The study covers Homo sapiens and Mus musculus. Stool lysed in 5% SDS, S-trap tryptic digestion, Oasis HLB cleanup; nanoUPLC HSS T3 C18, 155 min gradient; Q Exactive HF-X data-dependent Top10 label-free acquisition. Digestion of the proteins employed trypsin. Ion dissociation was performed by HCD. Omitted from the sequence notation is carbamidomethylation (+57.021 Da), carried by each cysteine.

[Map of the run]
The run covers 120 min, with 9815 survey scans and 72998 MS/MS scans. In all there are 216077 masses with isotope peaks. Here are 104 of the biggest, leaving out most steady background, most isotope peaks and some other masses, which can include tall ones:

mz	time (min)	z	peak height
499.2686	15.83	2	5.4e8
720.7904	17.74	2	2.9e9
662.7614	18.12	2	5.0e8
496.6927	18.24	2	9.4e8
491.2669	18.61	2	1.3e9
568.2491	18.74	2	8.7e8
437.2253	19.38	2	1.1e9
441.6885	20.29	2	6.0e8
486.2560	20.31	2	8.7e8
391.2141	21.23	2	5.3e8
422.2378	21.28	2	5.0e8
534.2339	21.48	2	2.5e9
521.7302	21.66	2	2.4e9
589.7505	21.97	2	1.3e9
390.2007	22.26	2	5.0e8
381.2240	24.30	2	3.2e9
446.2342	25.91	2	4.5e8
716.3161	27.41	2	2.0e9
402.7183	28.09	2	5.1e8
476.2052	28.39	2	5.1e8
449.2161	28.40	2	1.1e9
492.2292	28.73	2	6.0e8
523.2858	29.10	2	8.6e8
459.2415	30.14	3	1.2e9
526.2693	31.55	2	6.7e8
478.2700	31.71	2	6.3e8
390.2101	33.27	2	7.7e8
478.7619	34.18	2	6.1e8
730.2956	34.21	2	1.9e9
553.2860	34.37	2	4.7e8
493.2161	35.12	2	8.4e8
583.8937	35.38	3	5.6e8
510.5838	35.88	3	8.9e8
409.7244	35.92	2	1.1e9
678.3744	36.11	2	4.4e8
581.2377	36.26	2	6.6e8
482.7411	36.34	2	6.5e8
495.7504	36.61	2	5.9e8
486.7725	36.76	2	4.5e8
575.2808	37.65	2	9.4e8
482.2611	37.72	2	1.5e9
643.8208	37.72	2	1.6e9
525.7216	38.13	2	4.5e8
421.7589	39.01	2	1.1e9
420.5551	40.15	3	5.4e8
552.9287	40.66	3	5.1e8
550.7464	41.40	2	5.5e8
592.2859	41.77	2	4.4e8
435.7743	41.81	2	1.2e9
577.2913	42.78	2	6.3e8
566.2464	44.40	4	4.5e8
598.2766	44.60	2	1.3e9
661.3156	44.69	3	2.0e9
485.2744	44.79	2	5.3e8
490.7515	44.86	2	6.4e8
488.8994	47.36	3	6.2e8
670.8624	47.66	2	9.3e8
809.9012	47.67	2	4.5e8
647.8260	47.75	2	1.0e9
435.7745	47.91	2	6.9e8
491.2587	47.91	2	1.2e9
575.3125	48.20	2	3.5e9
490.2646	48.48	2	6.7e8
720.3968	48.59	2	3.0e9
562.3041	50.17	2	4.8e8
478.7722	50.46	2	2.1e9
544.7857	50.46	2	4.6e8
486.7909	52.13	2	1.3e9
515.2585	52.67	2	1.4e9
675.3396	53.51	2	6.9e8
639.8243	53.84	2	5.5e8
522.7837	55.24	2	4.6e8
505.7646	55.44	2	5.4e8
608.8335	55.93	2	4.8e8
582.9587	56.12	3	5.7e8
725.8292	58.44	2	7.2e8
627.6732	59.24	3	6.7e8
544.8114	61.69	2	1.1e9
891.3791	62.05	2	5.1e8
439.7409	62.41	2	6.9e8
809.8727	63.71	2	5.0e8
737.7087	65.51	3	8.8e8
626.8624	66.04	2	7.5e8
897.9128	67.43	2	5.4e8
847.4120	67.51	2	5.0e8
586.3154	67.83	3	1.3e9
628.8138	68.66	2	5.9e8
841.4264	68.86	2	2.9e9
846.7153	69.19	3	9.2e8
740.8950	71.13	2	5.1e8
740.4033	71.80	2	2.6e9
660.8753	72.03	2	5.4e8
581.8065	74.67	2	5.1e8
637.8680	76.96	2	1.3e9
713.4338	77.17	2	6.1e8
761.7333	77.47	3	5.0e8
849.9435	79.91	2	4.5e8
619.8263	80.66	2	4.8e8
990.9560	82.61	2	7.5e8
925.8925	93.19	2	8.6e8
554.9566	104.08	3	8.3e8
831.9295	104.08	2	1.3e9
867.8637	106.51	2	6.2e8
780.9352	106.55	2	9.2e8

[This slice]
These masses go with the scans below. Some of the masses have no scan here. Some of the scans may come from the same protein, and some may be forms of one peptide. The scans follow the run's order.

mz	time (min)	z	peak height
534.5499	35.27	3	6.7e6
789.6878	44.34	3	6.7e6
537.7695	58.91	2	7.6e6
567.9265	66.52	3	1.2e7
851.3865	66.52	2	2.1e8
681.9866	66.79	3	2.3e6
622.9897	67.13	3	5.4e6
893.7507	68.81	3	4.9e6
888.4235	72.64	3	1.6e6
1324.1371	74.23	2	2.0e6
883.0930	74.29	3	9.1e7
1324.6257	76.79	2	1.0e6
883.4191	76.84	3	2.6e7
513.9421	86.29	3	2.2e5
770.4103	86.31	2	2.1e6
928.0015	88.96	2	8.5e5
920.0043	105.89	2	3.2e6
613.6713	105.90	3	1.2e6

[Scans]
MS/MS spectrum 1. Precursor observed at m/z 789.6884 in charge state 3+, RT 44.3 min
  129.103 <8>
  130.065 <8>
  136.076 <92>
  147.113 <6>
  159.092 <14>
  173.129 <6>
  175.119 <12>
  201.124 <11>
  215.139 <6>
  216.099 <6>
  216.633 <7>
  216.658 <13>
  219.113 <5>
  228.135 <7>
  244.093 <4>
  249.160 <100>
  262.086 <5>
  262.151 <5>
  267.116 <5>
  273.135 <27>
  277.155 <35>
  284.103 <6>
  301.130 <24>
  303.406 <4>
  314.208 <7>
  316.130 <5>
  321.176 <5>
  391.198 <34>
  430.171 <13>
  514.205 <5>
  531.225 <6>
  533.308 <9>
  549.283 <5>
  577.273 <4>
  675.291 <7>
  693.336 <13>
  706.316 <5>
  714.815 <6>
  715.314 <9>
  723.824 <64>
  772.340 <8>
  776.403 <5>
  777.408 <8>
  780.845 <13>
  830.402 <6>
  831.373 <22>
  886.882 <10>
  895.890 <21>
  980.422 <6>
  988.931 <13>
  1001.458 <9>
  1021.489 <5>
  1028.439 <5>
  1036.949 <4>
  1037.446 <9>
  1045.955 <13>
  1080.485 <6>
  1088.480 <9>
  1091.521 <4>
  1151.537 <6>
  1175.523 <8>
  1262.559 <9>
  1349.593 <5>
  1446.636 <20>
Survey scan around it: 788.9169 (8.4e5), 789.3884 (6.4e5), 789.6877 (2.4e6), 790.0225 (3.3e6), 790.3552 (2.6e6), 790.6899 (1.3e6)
Peptide: YINWETNPSSSSGNHCGTLSR
Confidence: near certain, 99%
Source protein: Regenerating islet-derived protein 3-gamma (Reg3g, O09049, Mus musculus)
Peak assignments: 175.119 [y1 +R], 262.151 [y2 +S], 533.308 [y5 +GTL], 693.336 [y6 +C], 830.402 [y7 +H], 1001.458 [y9 +GN], 1088.480 [y10 +S], 1175.523 [y11 +S], 1262.559 [y12 +S], 1349.593 [y13 +S], 675.291 [y13²⁺], 1446.636 [y14 +P], 723.824 [y14²⁺], 780.845 [y15²⁺ +N], 831.373 [y16²⁺ +T], 895.890 [y17²⁺ +E], 988.931 [y18²⁺ +W], 1045.955 [y19²⁺ +N], 277.155 [b2 +YI], 391.198 [b3 +N], 577.273 [b4 +W], 706.316 [b5 +E], 714.815 [y14-H2O²⁺], 715.314 [y14-NH3²⁺], 772.340 [y15-NH3²⁺], 886.882 [y17-H2O²⁺], 980.422 [y18-NH3²⁺], 1036.949 [y19-H2O²⁺], 1037.446 [y19-NH3²⁺], 249.160 [a2], 549.283 [a4], 173.129 [int(LS-CO)], 201.124 [int(LS)], 215.139 [int(TL)], 216.099 [int(TN)], 228.135 [int(IN)], 273.135 [int(NW-CO)], 301.130 [int(NW)], 316.130 [int(WE)], 430.171 [int(NWE)], 136.076 [Imm-Y], 159.092 [Imm-W]

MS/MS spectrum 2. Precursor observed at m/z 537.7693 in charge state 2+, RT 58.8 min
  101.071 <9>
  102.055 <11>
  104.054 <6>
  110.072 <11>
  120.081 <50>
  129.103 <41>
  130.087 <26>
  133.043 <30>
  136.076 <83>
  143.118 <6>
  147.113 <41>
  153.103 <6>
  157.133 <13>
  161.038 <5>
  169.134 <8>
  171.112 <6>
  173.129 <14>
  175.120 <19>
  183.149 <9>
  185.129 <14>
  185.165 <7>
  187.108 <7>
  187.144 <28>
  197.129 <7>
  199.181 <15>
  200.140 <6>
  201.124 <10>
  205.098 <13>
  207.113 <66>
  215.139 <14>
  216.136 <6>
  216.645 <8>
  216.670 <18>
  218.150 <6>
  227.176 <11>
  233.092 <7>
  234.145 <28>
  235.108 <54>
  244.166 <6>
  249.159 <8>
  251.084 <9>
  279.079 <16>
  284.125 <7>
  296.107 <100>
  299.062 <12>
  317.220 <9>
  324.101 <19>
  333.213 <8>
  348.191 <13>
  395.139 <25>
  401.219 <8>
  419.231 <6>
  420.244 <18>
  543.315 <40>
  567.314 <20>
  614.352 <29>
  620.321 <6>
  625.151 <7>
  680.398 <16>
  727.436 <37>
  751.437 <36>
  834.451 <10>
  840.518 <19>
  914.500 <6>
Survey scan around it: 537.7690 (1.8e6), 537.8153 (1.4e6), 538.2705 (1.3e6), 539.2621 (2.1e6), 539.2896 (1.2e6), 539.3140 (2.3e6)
Peptide: CYALFSVSK
Confidence: near certain, 99%
Source protein: Regenerating islet-derived protein 3-gamma (Reg3g, O09049, Mus musculus)
Peak assignments: 147.113 [y1 +K], 234.145 [y2 +S], 333.213 [y3 +V], 420.244 [y4 +S], 567.314 [y5 +F], 680.398 [y6 +L], 751.437 [y7 +A], 914.500 [y8 +Y], 324.101 [b2 +CY], 395.139 [b3 +A], 129.103 [y1-H2O], 130.087 [y1-NH3], 216.136 [y2-H2O], 133.043 [a1], 296.107 [a2], 157.133 [int(AL-CO)], 185.129 [int(AL)], 187.108 [int(SV)], 207.113 [int(YA-CO)], 235.108 [int(YA)], 348.191 [int(YAL)], 419.231 [int(ALFS)], 120.081 [Imm-F], 136.076 [Imm-Y]

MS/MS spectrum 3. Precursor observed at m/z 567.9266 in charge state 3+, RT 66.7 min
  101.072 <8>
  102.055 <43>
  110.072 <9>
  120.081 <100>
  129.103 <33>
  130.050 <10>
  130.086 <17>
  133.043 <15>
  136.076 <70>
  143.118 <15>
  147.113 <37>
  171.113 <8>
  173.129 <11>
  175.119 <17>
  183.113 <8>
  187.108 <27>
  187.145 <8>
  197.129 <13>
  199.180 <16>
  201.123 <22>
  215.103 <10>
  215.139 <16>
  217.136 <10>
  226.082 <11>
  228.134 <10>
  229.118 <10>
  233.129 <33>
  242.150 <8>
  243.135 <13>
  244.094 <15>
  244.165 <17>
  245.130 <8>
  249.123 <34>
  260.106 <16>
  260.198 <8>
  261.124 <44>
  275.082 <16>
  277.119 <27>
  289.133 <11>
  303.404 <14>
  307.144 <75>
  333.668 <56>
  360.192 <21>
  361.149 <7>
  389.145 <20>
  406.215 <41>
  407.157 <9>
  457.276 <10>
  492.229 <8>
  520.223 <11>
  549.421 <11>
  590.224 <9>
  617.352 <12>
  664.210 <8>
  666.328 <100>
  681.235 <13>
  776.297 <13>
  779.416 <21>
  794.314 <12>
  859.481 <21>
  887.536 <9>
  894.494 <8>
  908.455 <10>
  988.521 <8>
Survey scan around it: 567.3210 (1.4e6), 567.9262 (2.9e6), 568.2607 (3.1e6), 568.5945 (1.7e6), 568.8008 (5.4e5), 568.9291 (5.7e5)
Peptide: ENYCNLELPYVCK
Confidence: near certain, 99%
Source protein: Regenerating islet-derived protein 3-gamma (Reg3g, O09049, Mus musculus)
Peak assignments: 147.113 [y1 +K], 307.144 [y2 +C], 406.215 [y3 +V], 666.328 [y5 +PY], 333.668 [y5²⁺], 779.416 [y6 +L], 908.455 [y7 +E], 244.094 [b2 +EN], 407.157 [b3 +Y], 681.235 [b5 +CN], 794.314 [b6 +L], 129.103 [y1-H2O], 130.086 [y1-NH3], 289.133 [y2-H2O], 226.082 [b2-H2O], 389.145 [b3-H2O], 664.210 [b5-NH3], 776.297 [b6-H2O], 102.055 [a1], 215.139 [int(LE-CO)], 228.134 [int(NL)], 233.129 [int(PY-CO)], 243.135 [int(LE)], 260.106 [int(VC)], 261.124 [int(PY)], 275.082 [int(CN)], 360.192 [int(PYV)], 520.223 [int(PYVC)], 133.043 [Imm-C(cam)], 136.076 [Imm-Y]

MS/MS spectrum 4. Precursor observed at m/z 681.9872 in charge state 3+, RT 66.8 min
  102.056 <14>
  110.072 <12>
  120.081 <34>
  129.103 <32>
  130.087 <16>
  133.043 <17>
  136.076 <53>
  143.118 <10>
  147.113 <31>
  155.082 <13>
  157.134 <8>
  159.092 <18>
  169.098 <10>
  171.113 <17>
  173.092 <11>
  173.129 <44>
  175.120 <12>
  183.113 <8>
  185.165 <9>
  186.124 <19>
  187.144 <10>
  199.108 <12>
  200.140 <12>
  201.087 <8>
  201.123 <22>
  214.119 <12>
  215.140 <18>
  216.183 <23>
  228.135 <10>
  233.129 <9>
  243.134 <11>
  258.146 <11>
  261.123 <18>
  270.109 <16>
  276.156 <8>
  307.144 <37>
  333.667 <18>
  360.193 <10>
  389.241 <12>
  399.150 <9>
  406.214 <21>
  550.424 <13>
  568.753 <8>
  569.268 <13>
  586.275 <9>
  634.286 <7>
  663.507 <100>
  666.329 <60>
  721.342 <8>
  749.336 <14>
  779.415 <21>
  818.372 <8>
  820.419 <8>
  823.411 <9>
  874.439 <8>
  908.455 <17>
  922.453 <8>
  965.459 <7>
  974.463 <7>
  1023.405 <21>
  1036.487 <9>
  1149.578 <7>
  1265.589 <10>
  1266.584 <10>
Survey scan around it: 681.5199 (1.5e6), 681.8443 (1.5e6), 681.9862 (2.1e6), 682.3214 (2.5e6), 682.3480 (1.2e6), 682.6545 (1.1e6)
Compared with scan 3, the neutral mass is about 342.18 Da heavier. The peaks in common include scan 3's y1, y2, y3, y5, y5²⁺, y6 and y7. Shifted by that mass: that scan's b2 to 586.275 (b4 here), b3 to 749.336 (b5 here), b5 to 1023.405 (b7 here).
Peptide: WRENYCNLELPYVCK
Confidence: near certain, 99%
Source protein: Regenerating islet-derived protein 3-gamma (Reg3g, O09049, Mus musculus)
Peak assignments: 147.113 [y1 +K], 307.144 [y2 +C], 406.214 [y3 +V], 569.268 [y4 +Y], 666.329 [y5 +P], 333.667 [y5²⁺], 779.415 [y6 +L], 908.455 [y7 +E], 586.275 [b4], 749.336 [b5 +Y], 1023.405 [b7 +CN], 568.753 [b8²⁺ +L], 129.103 [y1-H2O], 130.087 [y1-NH3], 721.342 [a5], 360.193 [int(PYV)], 102.056 [Imm-E], 133.043 [Imm-C(cam)], 136.076 [Imm-Y], 159.092 [Imm-W]

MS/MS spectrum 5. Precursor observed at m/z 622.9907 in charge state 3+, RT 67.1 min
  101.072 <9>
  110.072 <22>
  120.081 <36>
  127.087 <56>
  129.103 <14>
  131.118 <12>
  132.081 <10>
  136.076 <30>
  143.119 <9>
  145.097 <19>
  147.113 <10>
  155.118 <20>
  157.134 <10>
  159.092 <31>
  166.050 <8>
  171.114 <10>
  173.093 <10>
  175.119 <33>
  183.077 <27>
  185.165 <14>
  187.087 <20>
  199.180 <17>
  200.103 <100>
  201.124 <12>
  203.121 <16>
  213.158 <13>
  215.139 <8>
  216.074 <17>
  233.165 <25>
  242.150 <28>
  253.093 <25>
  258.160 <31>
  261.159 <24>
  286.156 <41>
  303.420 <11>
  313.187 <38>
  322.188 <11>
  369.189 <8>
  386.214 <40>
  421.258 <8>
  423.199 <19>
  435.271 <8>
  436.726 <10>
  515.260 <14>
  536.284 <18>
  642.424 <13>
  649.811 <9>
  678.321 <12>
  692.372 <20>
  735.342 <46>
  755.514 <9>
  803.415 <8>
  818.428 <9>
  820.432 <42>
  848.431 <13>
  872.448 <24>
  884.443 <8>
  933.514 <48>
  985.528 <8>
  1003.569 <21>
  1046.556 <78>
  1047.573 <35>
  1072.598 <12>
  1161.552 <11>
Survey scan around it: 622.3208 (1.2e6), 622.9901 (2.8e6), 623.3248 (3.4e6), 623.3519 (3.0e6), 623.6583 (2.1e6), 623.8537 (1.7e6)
Peptide: VWIGLHDPTLGYEPNR
Confidence: near certain, 99%
Source protein: Regenerating islet-derived protein 3-gamma (Reg3g, O09049, Mus musculus)
Peak assignments: 175.119 [y1 +R], 386.214 [y3 +PN], 515.260 [y4 +E], 678.321 [y5 +Y], 735.342 [y6 +G], 848.431 [y7 +L], 1161.552 [y10 +DPT], 649.811 [y11²⁺ +H], 884.443 [y15²⁺], 286.156 [b2 +VW], 369.189 [y3-NH3], 803.415 [b7-H2O], 258.160 [a2], 421.258 [int(IGLH)], 423.199 [int(GLHD)], 110.072 [Imm-H], 136.076 [Imm-Y], 159.092 [Imm-W]

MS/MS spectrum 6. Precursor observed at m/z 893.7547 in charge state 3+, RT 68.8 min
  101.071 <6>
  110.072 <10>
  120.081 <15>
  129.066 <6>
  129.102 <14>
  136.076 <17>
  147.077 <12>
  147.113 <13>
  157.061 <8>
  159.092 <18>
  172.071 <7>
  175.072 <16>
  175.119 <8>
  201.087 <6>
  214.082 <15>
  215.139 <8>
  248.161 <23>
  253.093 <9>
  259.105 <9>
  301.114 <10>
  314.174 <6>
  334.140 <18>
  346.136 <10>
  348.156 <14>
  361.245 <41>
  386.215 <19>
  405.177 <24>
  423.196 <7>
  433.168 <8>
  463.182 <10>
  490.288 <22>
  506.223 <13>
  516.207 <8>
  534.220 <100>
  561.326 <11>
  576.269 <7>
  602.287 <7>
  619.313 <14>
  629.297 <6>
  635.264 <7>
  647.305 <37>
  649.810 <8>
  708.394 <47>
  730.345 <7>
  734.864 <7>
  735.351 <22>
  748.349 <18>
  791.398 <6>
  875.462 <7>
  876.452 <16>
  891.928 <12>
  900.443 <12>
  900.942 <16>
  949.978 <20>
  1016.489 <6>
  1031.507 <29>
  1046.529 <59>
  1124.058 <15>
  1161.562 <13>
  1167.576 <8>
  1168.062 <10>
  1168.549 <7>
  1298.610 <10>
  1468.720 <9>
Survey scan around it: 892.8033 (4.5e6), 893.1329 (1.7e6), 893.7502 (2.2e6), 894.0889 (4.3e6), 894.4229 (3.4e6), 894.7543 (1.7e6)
Relative to scan 5, the neutral mass is about 812.29 Da heavier. The peaks in common include scan 5's y1, y3, y6, y10 and y11²⁺.
Peptide: SSGNSGQYVW[Dioxidation]IGLHDPTLGYEPNR
Confidence: very likely, 90%
Source protein: Regenerating islet-derived protein 3-gamma (Reg3g, O09049, Mus musculus)
Peak assignments: 175.119 [y1 +R], 386.215 [y3 +PN], 735.351 [y6 +GYE], 1046.529 [y9 +PTL], 1161.562 [y10 +D], 1298.610 [y11 +H], 649.810 [y11²⁺], 1468.720 [y13 +GL], 734.864 [y13²⁺], 791.398 [y14²⁺ +I], 900.443 [y15²⁺ +W[Dioxidation]], 949.978 [y16²⁺ +V], 1031.507 [y17²⁺ +Y], 1124.058 [y19²⁺ +GQ], 1167.576 [y20²⁺ +S], 175.072 [b2 +SS], 346.136 [b4 +GN], 433.168 [b5 +S], 891.928 [y15-NH3²⁺], 157.061 [b2-H2O], 214.082 [b3-H2O], 147.077 [a2], 259.105 [int(SGN)], 423.196 [int(GLHD)], 101.071 [Imm-Q], 110.072 [Imm-H], 136.076 [Imm-Y], 159.092 [Imm-W], 900.942 [y15²⁺ isotope]

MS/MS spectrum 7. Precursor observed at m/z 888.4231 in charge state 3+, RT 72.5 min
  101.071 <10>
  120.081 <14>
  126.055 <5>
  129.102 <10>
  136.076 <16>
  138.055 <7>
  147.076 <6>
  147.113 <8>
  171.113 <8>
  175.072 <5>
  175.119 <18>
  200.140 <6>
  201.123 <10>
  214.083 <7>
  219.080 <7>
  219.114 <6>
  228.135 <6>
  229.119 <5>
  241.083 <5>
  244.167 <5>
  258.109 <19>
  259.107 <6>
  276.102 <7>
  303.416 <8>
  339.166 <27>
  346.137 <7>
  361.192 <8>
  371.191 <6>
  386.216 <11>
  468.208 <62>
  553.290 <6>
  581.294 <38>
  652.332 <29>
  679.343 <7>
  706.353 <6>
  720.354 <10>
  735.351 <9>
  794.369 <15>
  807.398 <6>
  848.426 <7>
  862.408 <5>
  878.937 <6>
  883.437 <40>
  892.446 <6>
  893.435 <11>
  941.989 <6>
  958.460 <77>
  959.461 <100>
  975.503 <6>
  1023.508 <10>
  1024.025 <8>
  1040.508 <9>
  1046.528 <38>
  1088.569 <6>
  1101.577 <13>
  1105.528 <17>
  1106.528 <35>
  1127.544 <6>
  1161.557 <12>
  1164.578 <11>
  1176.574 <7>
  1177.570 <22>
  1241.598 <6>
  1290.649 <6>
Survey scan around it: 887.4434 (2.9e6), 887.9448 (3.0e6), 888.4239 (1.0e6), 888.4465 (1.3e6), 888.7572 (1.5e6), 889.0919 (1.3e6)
Compared with scan 6, this peptide measures about 15.99 Da lighter. Shared peaks include scan 6's b2, b4, y1, y3, y6, y9 and y10. Moved by the same mass, divided by the ion's charge: that scan's y15²⁺ to 892.446, y16²⁺ to 941.989, y17²⁺ to 1023.508.
Peptide: SSGNSGQYVW[Oxidation]IGLHDPTLGYEPNR
Confidence: likely, 65%
Source protein: Regenerating islet-derived protein 3-gamma (Reg3g, O09049, Mus musculus), if the peptide is right
Peak assignments: 175.119 [y1 +R], 386.216 [y3 +PN], 735.351 [y6 +GYE], 848.426 [y7 +L], 1046.528 [y9 +PT], 1161.557 [y10 +D], 706.353 [y12²⁺ +LH], 892.446 [y15²⁺ +W[Oxidation]IG], 941.989 [y16²⁺ +V], 1023.508 [y17²⁺ +Y], 175.072 [b2 +SS], 346.137 [b4 +GN], 883.437 [y15-H2O²⁺], 214.083 [b3-H2O], 147.076 [a2], 259.107 [int(SGN)], 101.071 [Imm-Q], 136.076 [Imm-Y]

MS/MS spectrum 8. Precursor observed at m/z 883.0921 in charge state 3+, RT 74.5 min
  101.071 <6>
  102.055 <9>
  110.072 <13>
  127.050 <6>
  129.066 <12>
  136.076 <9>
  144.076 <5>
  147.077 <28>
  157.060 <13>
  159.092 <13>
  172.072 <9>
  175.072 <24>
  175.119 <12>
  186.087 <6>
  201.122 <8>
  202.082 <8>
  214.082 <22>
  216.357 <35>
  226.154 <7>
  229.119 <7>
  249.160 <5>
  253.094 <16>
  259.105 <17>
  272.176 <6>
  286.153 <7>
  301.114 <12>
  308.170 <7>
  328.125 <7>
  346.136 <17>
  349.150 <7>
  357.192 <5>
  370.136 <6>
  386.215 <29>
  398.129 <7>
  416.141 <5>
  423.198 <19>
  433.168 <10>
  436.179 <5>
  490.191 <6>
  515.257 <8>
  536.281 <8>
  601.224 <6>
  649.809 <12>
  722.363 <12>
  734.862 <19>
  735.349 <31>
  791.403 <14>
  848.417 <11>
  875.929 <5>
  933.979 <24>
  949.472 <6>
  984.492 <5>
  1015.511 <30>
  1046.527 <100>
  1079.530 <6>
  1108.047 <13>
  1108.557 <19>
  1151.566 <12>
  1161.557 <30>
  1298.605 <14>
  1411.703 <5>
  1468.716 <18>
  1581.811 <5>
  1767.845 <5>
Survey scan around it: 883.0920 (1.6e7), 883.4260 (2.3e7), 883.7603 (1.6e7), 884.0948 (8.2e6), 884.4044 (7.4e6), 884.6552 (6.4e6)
Compared with scan 6, this peptide measures about 31.99 Da lighter. Shared peaks include that scan's y6, y9, y10, y11, y11²⁺, y13, y13²⁺ and y14²⁺. Moved by the same mass, divided by the ion's charge: that scan's y16²⁺ to 933.979, y17²⁺ to 1015.511, y19²⁺ to 1108.047, y20²⁺ to 1151.566.
Peptide: SSGNSGQYVWIGLHDPTLGYEPNR
Confidence: near certain, 99%
Source protein: Regenerating islet-derived protein 3-gamma (Reg3g, O09049, Mus musculus)
Peak assignments: 175.119 [y1 +R], 386.215 [y3 +PN], 515.257 [y4 +E], 735.349 [y6 +GY], 848.417 [y7 +L], 949.472 [y8 +T], 1046.527 [y9 +P], 1161.557 [y10 +D], 1298.605 [y11 +H], 649.809 [y11²⁺], 1411.703 [y12 +L], 1468.716 [y13 +G], 734.862 [y13²⁺], 1581.811 [y14 +I], 791.403 [y14²⁺], 933.979 [y16²⁺ +VW], 1015.511 [y17²⁺ +Y], 1079.530 [y18²⁺ +Q], 1108.047 [y19²⁺ +G], 1151.566 [y20²⁺ +S], 175.072 [b2 +SS], 346.136 [b4 +GN], 433.168 [b5 +S], 490.191 [b6 +G], 875.929 [y15-NH3²⁺], 157.060 [b2-H2O], 214.082 [b3-H2O], 328.125 [b4-H2O], 416.141 [b5-NH3], 601.224 [b7-NH3], 147.077 [a2], 144.076 [int(GN-CO)], 172.072 [int(GN)], 186.087 [int(GQ)], 202.082 [int(NS)], 253.094 [int(HD)], 259.105 [int(SGN)], 286.153 [int(VW)], 308.170 [int(GLH)], 349.150 [int(GQY)], 357.192 [int(WIG)], 423.198 [int(GLHD)], 101.071 [Imm-Q], 102.055 [Imm-E], 110.072 [Imm-H], 136.076 [Imm-Y], 159.092 [Imm-W], 1108.557 [y19²⁺ isotope]

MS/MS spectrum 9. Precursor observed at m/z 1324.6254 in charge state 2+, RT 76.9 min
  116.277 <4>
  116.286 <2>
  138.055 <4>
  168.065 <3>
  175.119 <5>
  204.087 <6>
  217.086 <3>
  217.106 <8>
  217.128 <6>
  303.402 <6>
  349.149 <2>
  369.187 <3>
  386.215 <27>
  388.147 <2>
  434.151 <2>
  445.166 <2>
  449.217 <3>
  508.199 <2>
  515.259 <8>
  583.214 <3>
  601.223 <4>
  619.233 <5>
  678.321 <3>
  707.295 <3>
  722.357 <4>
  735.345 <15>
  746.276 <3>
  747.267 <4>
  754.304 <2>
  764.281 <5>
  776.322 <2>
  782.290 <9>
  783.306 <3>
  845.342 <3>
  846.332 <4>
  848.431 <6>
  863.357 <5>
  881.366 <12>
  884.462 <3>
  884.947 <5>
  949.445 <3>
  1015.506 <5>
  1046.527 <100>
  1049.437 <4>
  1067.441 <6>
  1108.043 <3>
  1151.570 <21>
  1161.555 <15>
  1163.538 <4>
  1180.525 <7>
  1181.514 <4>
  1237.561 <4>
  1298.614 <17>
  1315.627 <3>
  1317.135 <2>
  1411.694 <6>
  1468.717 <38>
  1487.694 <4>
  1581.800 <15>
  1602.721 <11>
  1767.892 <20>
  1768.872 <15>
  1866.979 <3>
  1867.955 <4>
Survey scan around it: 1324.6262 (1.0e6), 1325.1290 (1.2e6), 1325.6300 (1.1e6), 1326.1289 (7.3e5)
Compared with scan 8, this peptide measures about 0.98 Da heavier. The peaks in common include that scan's y10, y11, y12, y13, y14, y17²⁺, y19²⁺ and y20²⁺. Shifted by that mass: scan 8's b5 to 434.151.
Peptide: SSGN[Deamidated]SGQYVWIGLHDPTLGYEPNR
Confidence: very likely, 95%
Source protein: Regenerating islet-derived protein 3-gamma (Reg3g, O09049, Mus musculus)
Peak assignments: 175.119 [y1 +R], 386.215 [y3 +PN], 515.259 [y4 +E], 678.321 [y5 +Y], 735.345 [y6 +G], 848.431 [y7 +L], 1046.527 [y9 +PT], 1161.555 [y10 +D], 1298.614 [y11 +H], 1411.694 [y12 +L], 1468.717 [y13 +G], 1581.800 [y14 +I], 1767.892 [y15 +W], 1866.979 [y16 +V], 1015.506 [y17²⁺ +Y], 1108.043 [y19²⁺ +GQ], 1151.570 [y20²⁺ +S], 434.151 [b5], 619.233 [b7 +GQ], 782.290 [b8 +Y], 881.366 [b9 +V], 1067.441 [b10 +W], 1180.525 [b11 +I], 1237.561 [b12 +G], 1487.694 [b14 +LH], 1602.721 [b15 +D], 369.187 [y3-NH3], 601.223 [b7-H2O], 764.281 [b8-H2O], 863.357 [b9-H2O], 1049.437 [b10-H2O], 754.304 [a8], 1315.627 [precursor-H2O²⁺], 349.149 [int(GQY)], 388.147 [int(N[Deamidated]SGQ)], 449.217 [int(YVW)]

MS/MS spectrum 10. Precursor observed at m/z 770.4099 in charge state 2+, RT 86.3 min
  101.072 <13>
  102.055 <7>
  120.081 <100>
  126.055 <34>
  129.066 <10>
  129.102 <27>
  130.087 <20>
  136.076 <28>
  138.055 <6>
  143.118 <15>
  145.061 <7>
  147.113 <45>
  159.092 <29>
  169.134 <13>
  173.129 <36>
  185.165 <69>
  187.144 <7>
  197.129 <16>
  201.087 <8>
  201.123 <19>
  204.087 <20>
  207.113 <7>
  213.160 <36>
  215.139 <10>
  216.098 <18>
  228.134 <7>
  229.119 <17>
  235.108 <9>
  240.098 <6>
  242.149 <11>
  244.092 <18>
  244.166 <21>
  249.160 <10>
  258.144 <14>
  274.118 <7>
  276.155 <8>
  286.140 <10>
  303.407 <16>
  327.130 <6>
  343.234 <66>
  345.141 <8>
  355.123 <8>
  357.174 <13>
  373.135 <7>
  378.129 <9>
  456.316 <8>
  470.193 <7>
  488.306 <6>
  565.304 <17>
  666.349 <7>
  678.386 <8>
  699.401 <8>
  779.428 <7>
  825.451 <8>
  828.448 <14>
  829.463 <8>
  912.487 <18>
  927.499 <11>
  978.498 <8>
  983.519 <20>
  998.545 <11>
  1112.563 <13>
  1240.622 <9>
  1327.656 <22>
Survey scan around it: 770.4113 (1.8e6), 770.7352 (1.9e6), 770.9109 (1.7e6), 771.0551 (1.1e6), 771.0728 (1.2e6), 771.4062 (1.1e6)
Peptide: VLSGAEASFLSSMIK
Confidence: near certain, 99%
Source protein: Regenerating islet-derived protein 3-gamma (Reg3g, O09049, Mus musculus)
Peak assignments: 147.113 [y1 +K], 565.304 [y5], 678.386 [y6 +L], 825.451 [y7 +F], 912.487 [y8 +S], 983.519 [y9 +A], 1112.563 [y10 +E], 1240.622 [y12 +GA], 1327.656 [y13 +S], 213.160 [b2 +VL], 129.102 [y1-H2O], 130.087 [y1-NH3], 185.165 [a2], 216.098 [int(SGA)], 258.144 [int(LSG)], 345.141 [int(SGAE)], 102.055 [Imm-E], 120.081 [Imm-F]

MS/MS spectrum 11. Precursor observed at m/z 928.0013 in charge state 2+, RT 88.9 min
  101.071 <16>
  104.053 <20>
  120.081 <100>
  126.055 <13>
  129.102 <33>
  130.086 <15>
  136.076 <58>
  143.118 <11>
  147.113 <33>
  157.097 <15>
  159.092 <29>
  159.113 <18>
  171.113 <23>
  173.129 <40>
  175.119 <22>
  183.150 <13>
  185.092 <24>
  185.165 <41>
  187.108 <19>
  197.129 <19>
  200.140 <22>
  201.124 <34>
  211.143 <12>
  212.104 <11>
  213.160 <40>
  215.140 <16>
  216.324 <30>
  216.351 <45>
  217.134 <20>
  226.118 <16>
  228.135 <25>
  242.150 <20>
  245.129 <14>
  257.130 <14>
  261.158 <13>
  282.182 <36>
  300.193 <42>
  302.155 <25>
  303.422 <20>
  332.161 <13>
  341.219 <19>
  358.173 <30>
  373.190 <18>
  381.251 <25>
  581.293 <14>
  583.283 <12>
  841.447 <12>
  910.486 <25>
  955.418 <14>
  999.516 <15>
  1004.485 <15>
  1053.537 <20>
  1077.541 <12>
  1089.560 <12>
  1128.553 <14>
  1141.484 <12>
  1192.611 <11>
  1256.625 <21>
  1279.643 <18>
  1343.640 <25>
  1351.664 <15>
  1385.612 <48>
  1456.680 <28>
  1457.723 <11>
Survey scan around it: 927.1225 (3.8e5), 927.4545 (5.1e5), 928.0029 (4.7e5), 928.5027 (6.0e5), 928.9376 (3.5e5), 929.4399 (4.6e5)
Peptide: LVSVLSGAEASFLSSM[Oxidation]IK
Confidence: near certain, 99%
Source protein: Regenerating islet-derived protein 3-gamma (Reg3g, O09049, Mus musculus)
Peak assignments: 147.113 [y1 +K], 581.293 [y5], 841.447 [y7 +FL], 999.516 [y9 +AS], 1128.553 [y10 +E], 1256.625 [y12 +GA], 1343.640 [y13 +S], 213.160 [b2 +LV], 300.193 [b3 +S], 129.102 [y1-H2O], 130.086 [y1-NH3], 910.486 [y8-H2O], 1192.611 [y12-CH4SO], 1279.643 [y13-CH4SO], 282.182 [b3-H2O], 381.251 [b4-H2O], 185.165 [a2], 104.053 [Imm-M], 120.081 [Imm-F]

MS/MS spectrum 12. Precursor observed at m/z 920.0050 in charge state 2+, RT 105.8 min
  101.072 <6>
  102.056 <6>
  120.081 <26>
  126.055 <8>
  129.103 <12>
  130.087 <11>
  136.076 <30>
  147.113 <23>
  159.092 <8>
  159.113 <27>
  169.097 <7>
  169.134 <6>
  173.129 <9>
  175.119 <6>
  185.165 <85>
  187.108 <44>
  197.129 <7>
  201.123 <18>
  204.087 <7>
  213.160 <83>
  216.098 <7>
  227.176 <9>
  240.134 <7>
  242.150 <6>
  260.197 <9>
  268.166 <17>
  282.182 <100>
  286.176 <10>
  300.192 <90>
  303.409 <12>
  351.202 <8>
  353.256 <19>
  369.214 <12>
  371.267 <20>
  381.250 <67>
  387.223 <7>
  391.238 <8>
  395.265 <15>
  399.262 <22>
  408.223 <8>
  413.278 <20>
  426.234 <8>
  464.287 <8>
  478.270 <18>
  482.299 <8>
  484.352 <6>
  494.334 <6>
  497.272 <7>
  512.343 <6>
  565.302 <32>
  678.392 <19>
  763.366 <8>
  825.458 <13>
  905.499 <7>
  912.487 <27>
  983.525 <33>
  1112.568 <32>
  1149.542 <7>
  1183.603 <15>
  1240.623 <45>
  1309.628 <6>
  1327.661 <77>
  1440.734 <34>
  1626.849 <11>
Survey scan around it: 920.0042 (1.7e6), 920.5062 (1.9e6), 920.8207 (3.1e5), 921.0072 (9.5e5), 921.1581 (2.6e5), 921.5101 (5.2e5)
Against scan 11, this peptide measures about 15.99 Da lighter. The peaks in common include that scan's b2, b3 and y1. Moved by the same mass: that scan's y5 to 565.302, y7 to 825.458, y9 to 983.525, y10 to 1112.568, y12 to 1240.623.
Peptide: LVSVLSGAEASFLSSMIK
Confidence: near certain, 99%
Source protein: Regenerating islet-derived protein 3-gamma (Reg3g, O09049, Mus musculus)
Peak assignments: 147.113 [y1 +K], 260.197 [y2 +I], 391.238 [y3 +M], 478.270 [y4 +S], 565.302 [y5 +S], 678.392 [y6 +L], 825.458 [y7 +F], 912.487 [y8 +S], 983.525 [y9 +A], 1112.568 [y10 +E], 1183.603 [y11 +A], 1240.623 [y12 +G], 1327.661 [y13 +S], 1440.734 [y14 +L], 1626.849 [y16 +SV], 213.160 [b2 +LV], 300.192 [b3 +S], 399.262 [b4 +V], 512.343 [b5 +L], 129.103 [y1-H2O], 130.087 [y1-NH3], 282.182 [b3-H2O], 381.250 [b4-H2O], 494.334 [b5-H2O], 185.165 [a2], 371.267 [a4], 484.352 [a5], 159.113 [int(VS-CO)], 169.097 [int(VS-H2O)], 173.129 [int(LS-CO)], 187.108 [int(VS)], 201.123 [int(LS)], 216.098 [int(SGA)], 268.166 [int(VSV-H2O)], 286.176 [int(VSV)], 387.223 [int(SVLS)], 102.056 [Imm-E], 120.081 [Imm-F]

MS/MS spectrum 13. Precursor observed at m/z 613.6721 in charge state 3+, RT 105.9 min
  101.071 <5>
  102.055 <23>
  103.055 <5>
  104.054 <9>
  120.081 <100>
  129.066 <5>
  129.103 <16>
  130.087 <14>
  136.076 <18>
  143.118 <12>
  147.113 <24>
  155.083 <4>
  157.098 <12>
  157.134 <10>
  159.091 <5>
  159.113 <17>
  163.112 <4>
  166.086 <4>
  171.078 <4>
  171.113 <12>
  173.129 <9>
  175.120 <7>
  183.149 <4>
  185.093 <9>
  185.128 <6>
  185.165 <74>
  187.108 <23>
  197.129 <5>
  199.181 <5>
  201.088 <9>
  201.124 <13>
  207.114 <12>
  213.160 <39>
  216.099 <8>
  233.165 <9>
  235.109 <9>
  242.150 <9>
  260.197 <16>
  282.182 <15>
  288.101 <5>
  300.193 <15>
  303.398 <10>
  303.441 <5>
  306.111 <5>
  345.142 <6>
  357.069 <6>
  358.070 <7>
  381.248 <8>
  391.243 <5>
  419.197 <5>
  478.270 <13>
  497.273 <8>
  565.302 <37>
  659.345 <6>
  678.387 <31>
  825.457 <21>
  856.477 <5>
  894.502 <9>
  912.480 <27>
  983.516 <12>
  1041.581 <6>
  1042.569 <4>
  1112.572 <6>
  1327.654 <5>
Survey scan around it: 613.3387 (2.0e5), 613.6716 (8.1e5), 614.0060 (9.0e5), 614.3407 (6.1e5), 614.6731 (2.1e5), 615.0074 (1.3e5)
The same neutral mass as scan 12, at another charge and at about the same time. The peaks in common include that scan's y4, y5, y6, y7, y8, y9, y10 and y13.
Peptide: LVSVLSGAEASFLSSMIK
Confidence: near certain, 99%
Source protein: Regenerating islet-derived protein 3-gamma (Reg3g, O09049, Mus musculus)
Peak assignments: 147.113 [y1 +K], 260.197 [y2 +I], 391.243 [y3 +M], 478.270 [y4 +S], 565.302 [y5 +S], 678.387 [y6 +L], 825.457 [y7 +F], 912.480 [y8 +S], 983.516 [y9 +A], 1112.572 [y10 +E], 1327.654 [y13 +SGA], 213.160 [b2 +LV], 300.193 [b3 +S], 856.477 [b9], 129.103 [y1-H2O], 130.087 [y1-NH3], 282.182 [b3-H2O], 381.248 [b4-H2O], 185.165 [a2], 101.071 [int(GA-CO)], 129.066 [int(GA)], 159.113 [int(VS-CO)], 173.129 [int(LS-CO)], 187.108 [int(VS)], 201.088 [int(AE)], 201.124 [int(LS)], 207.114 [int(SF-CO)], 216.099 [int(SGA)], 235.109 [int(SF)], 288.101 [int(SSM-H2O)], 306.111 [int(SSM)], 345.142 [int(SGAE)], 419.197 [int(LSSM)], 102.055 [Imm-E], 104.054 [Imm-M], 120.081 [Imm-F]

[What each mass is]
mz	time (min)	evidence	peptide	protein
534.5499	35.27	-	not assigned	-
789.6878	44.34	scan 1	YINWETNPSSSSGNHCGTLSR	Reg3g
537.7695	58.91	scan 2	CYALFSVSK	Reg3g
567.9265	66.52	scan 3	ENYCNLELPYVCK	Reg3g
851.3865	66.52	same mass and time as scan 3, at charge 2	ENYCNLELPYVCK	Reg3g
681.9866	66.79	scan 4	WRENYCNLELPYVCK	Reg3g
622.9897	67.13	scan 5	VWIGLHDPTLGYEPNR	Reg3g
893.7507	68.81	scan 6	SSGNSGQYVW[Dioxidation]IGLHDPTLGYEPNR	Reg3g
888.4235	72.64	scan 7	SSGNSGQYVW[Oxidation]IGLHDPTLGYEPNR (uncertain)	Reg3g, if the peptide is right
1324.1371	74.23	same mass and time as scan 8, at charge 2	SSGNSGQYVWIGLHDPTLGYEPNR	Reg3g
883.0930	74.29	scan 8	SSGNSGQYVWIGLHDPTLGYEPNR	Reg3g
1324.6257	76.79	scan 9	SSGN[Deamidated]SGQYVWIGLHDPTLGYEPNR	Reg3g
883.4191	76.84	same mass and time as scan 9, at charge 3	SSGN[Deamidated]SGQYVWIGLHDPTLGYEPNR	Reg3g
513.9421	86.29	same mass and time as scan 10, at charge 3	VLSGAEASFLSSMIK	Reg3g
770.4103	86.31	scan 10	VLSGAEASFLSSMIK	Reg3g
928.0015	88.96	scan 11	LVSVLSGAEASFLSSM[Oxidation]IK	Reg3g
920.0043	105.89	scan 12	LVSVLSGAEASFLSSMIK	Reg3g
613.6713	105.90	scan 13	LVSVLSGAEASFLSSMIK	Reg3g

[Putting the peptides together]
- Scans 1, 2, 3, 4, 5, 6, 8, 9, 10, 11, 12 and 13: 8 peptides of Regenerating islet-derived protein 3-gamma (Reg3g, O09049, Mus musculus). These scans cover residues 51-59, 76-117, 130-150 and 157-171 of its 174 residues. Scan 7 may belong here too.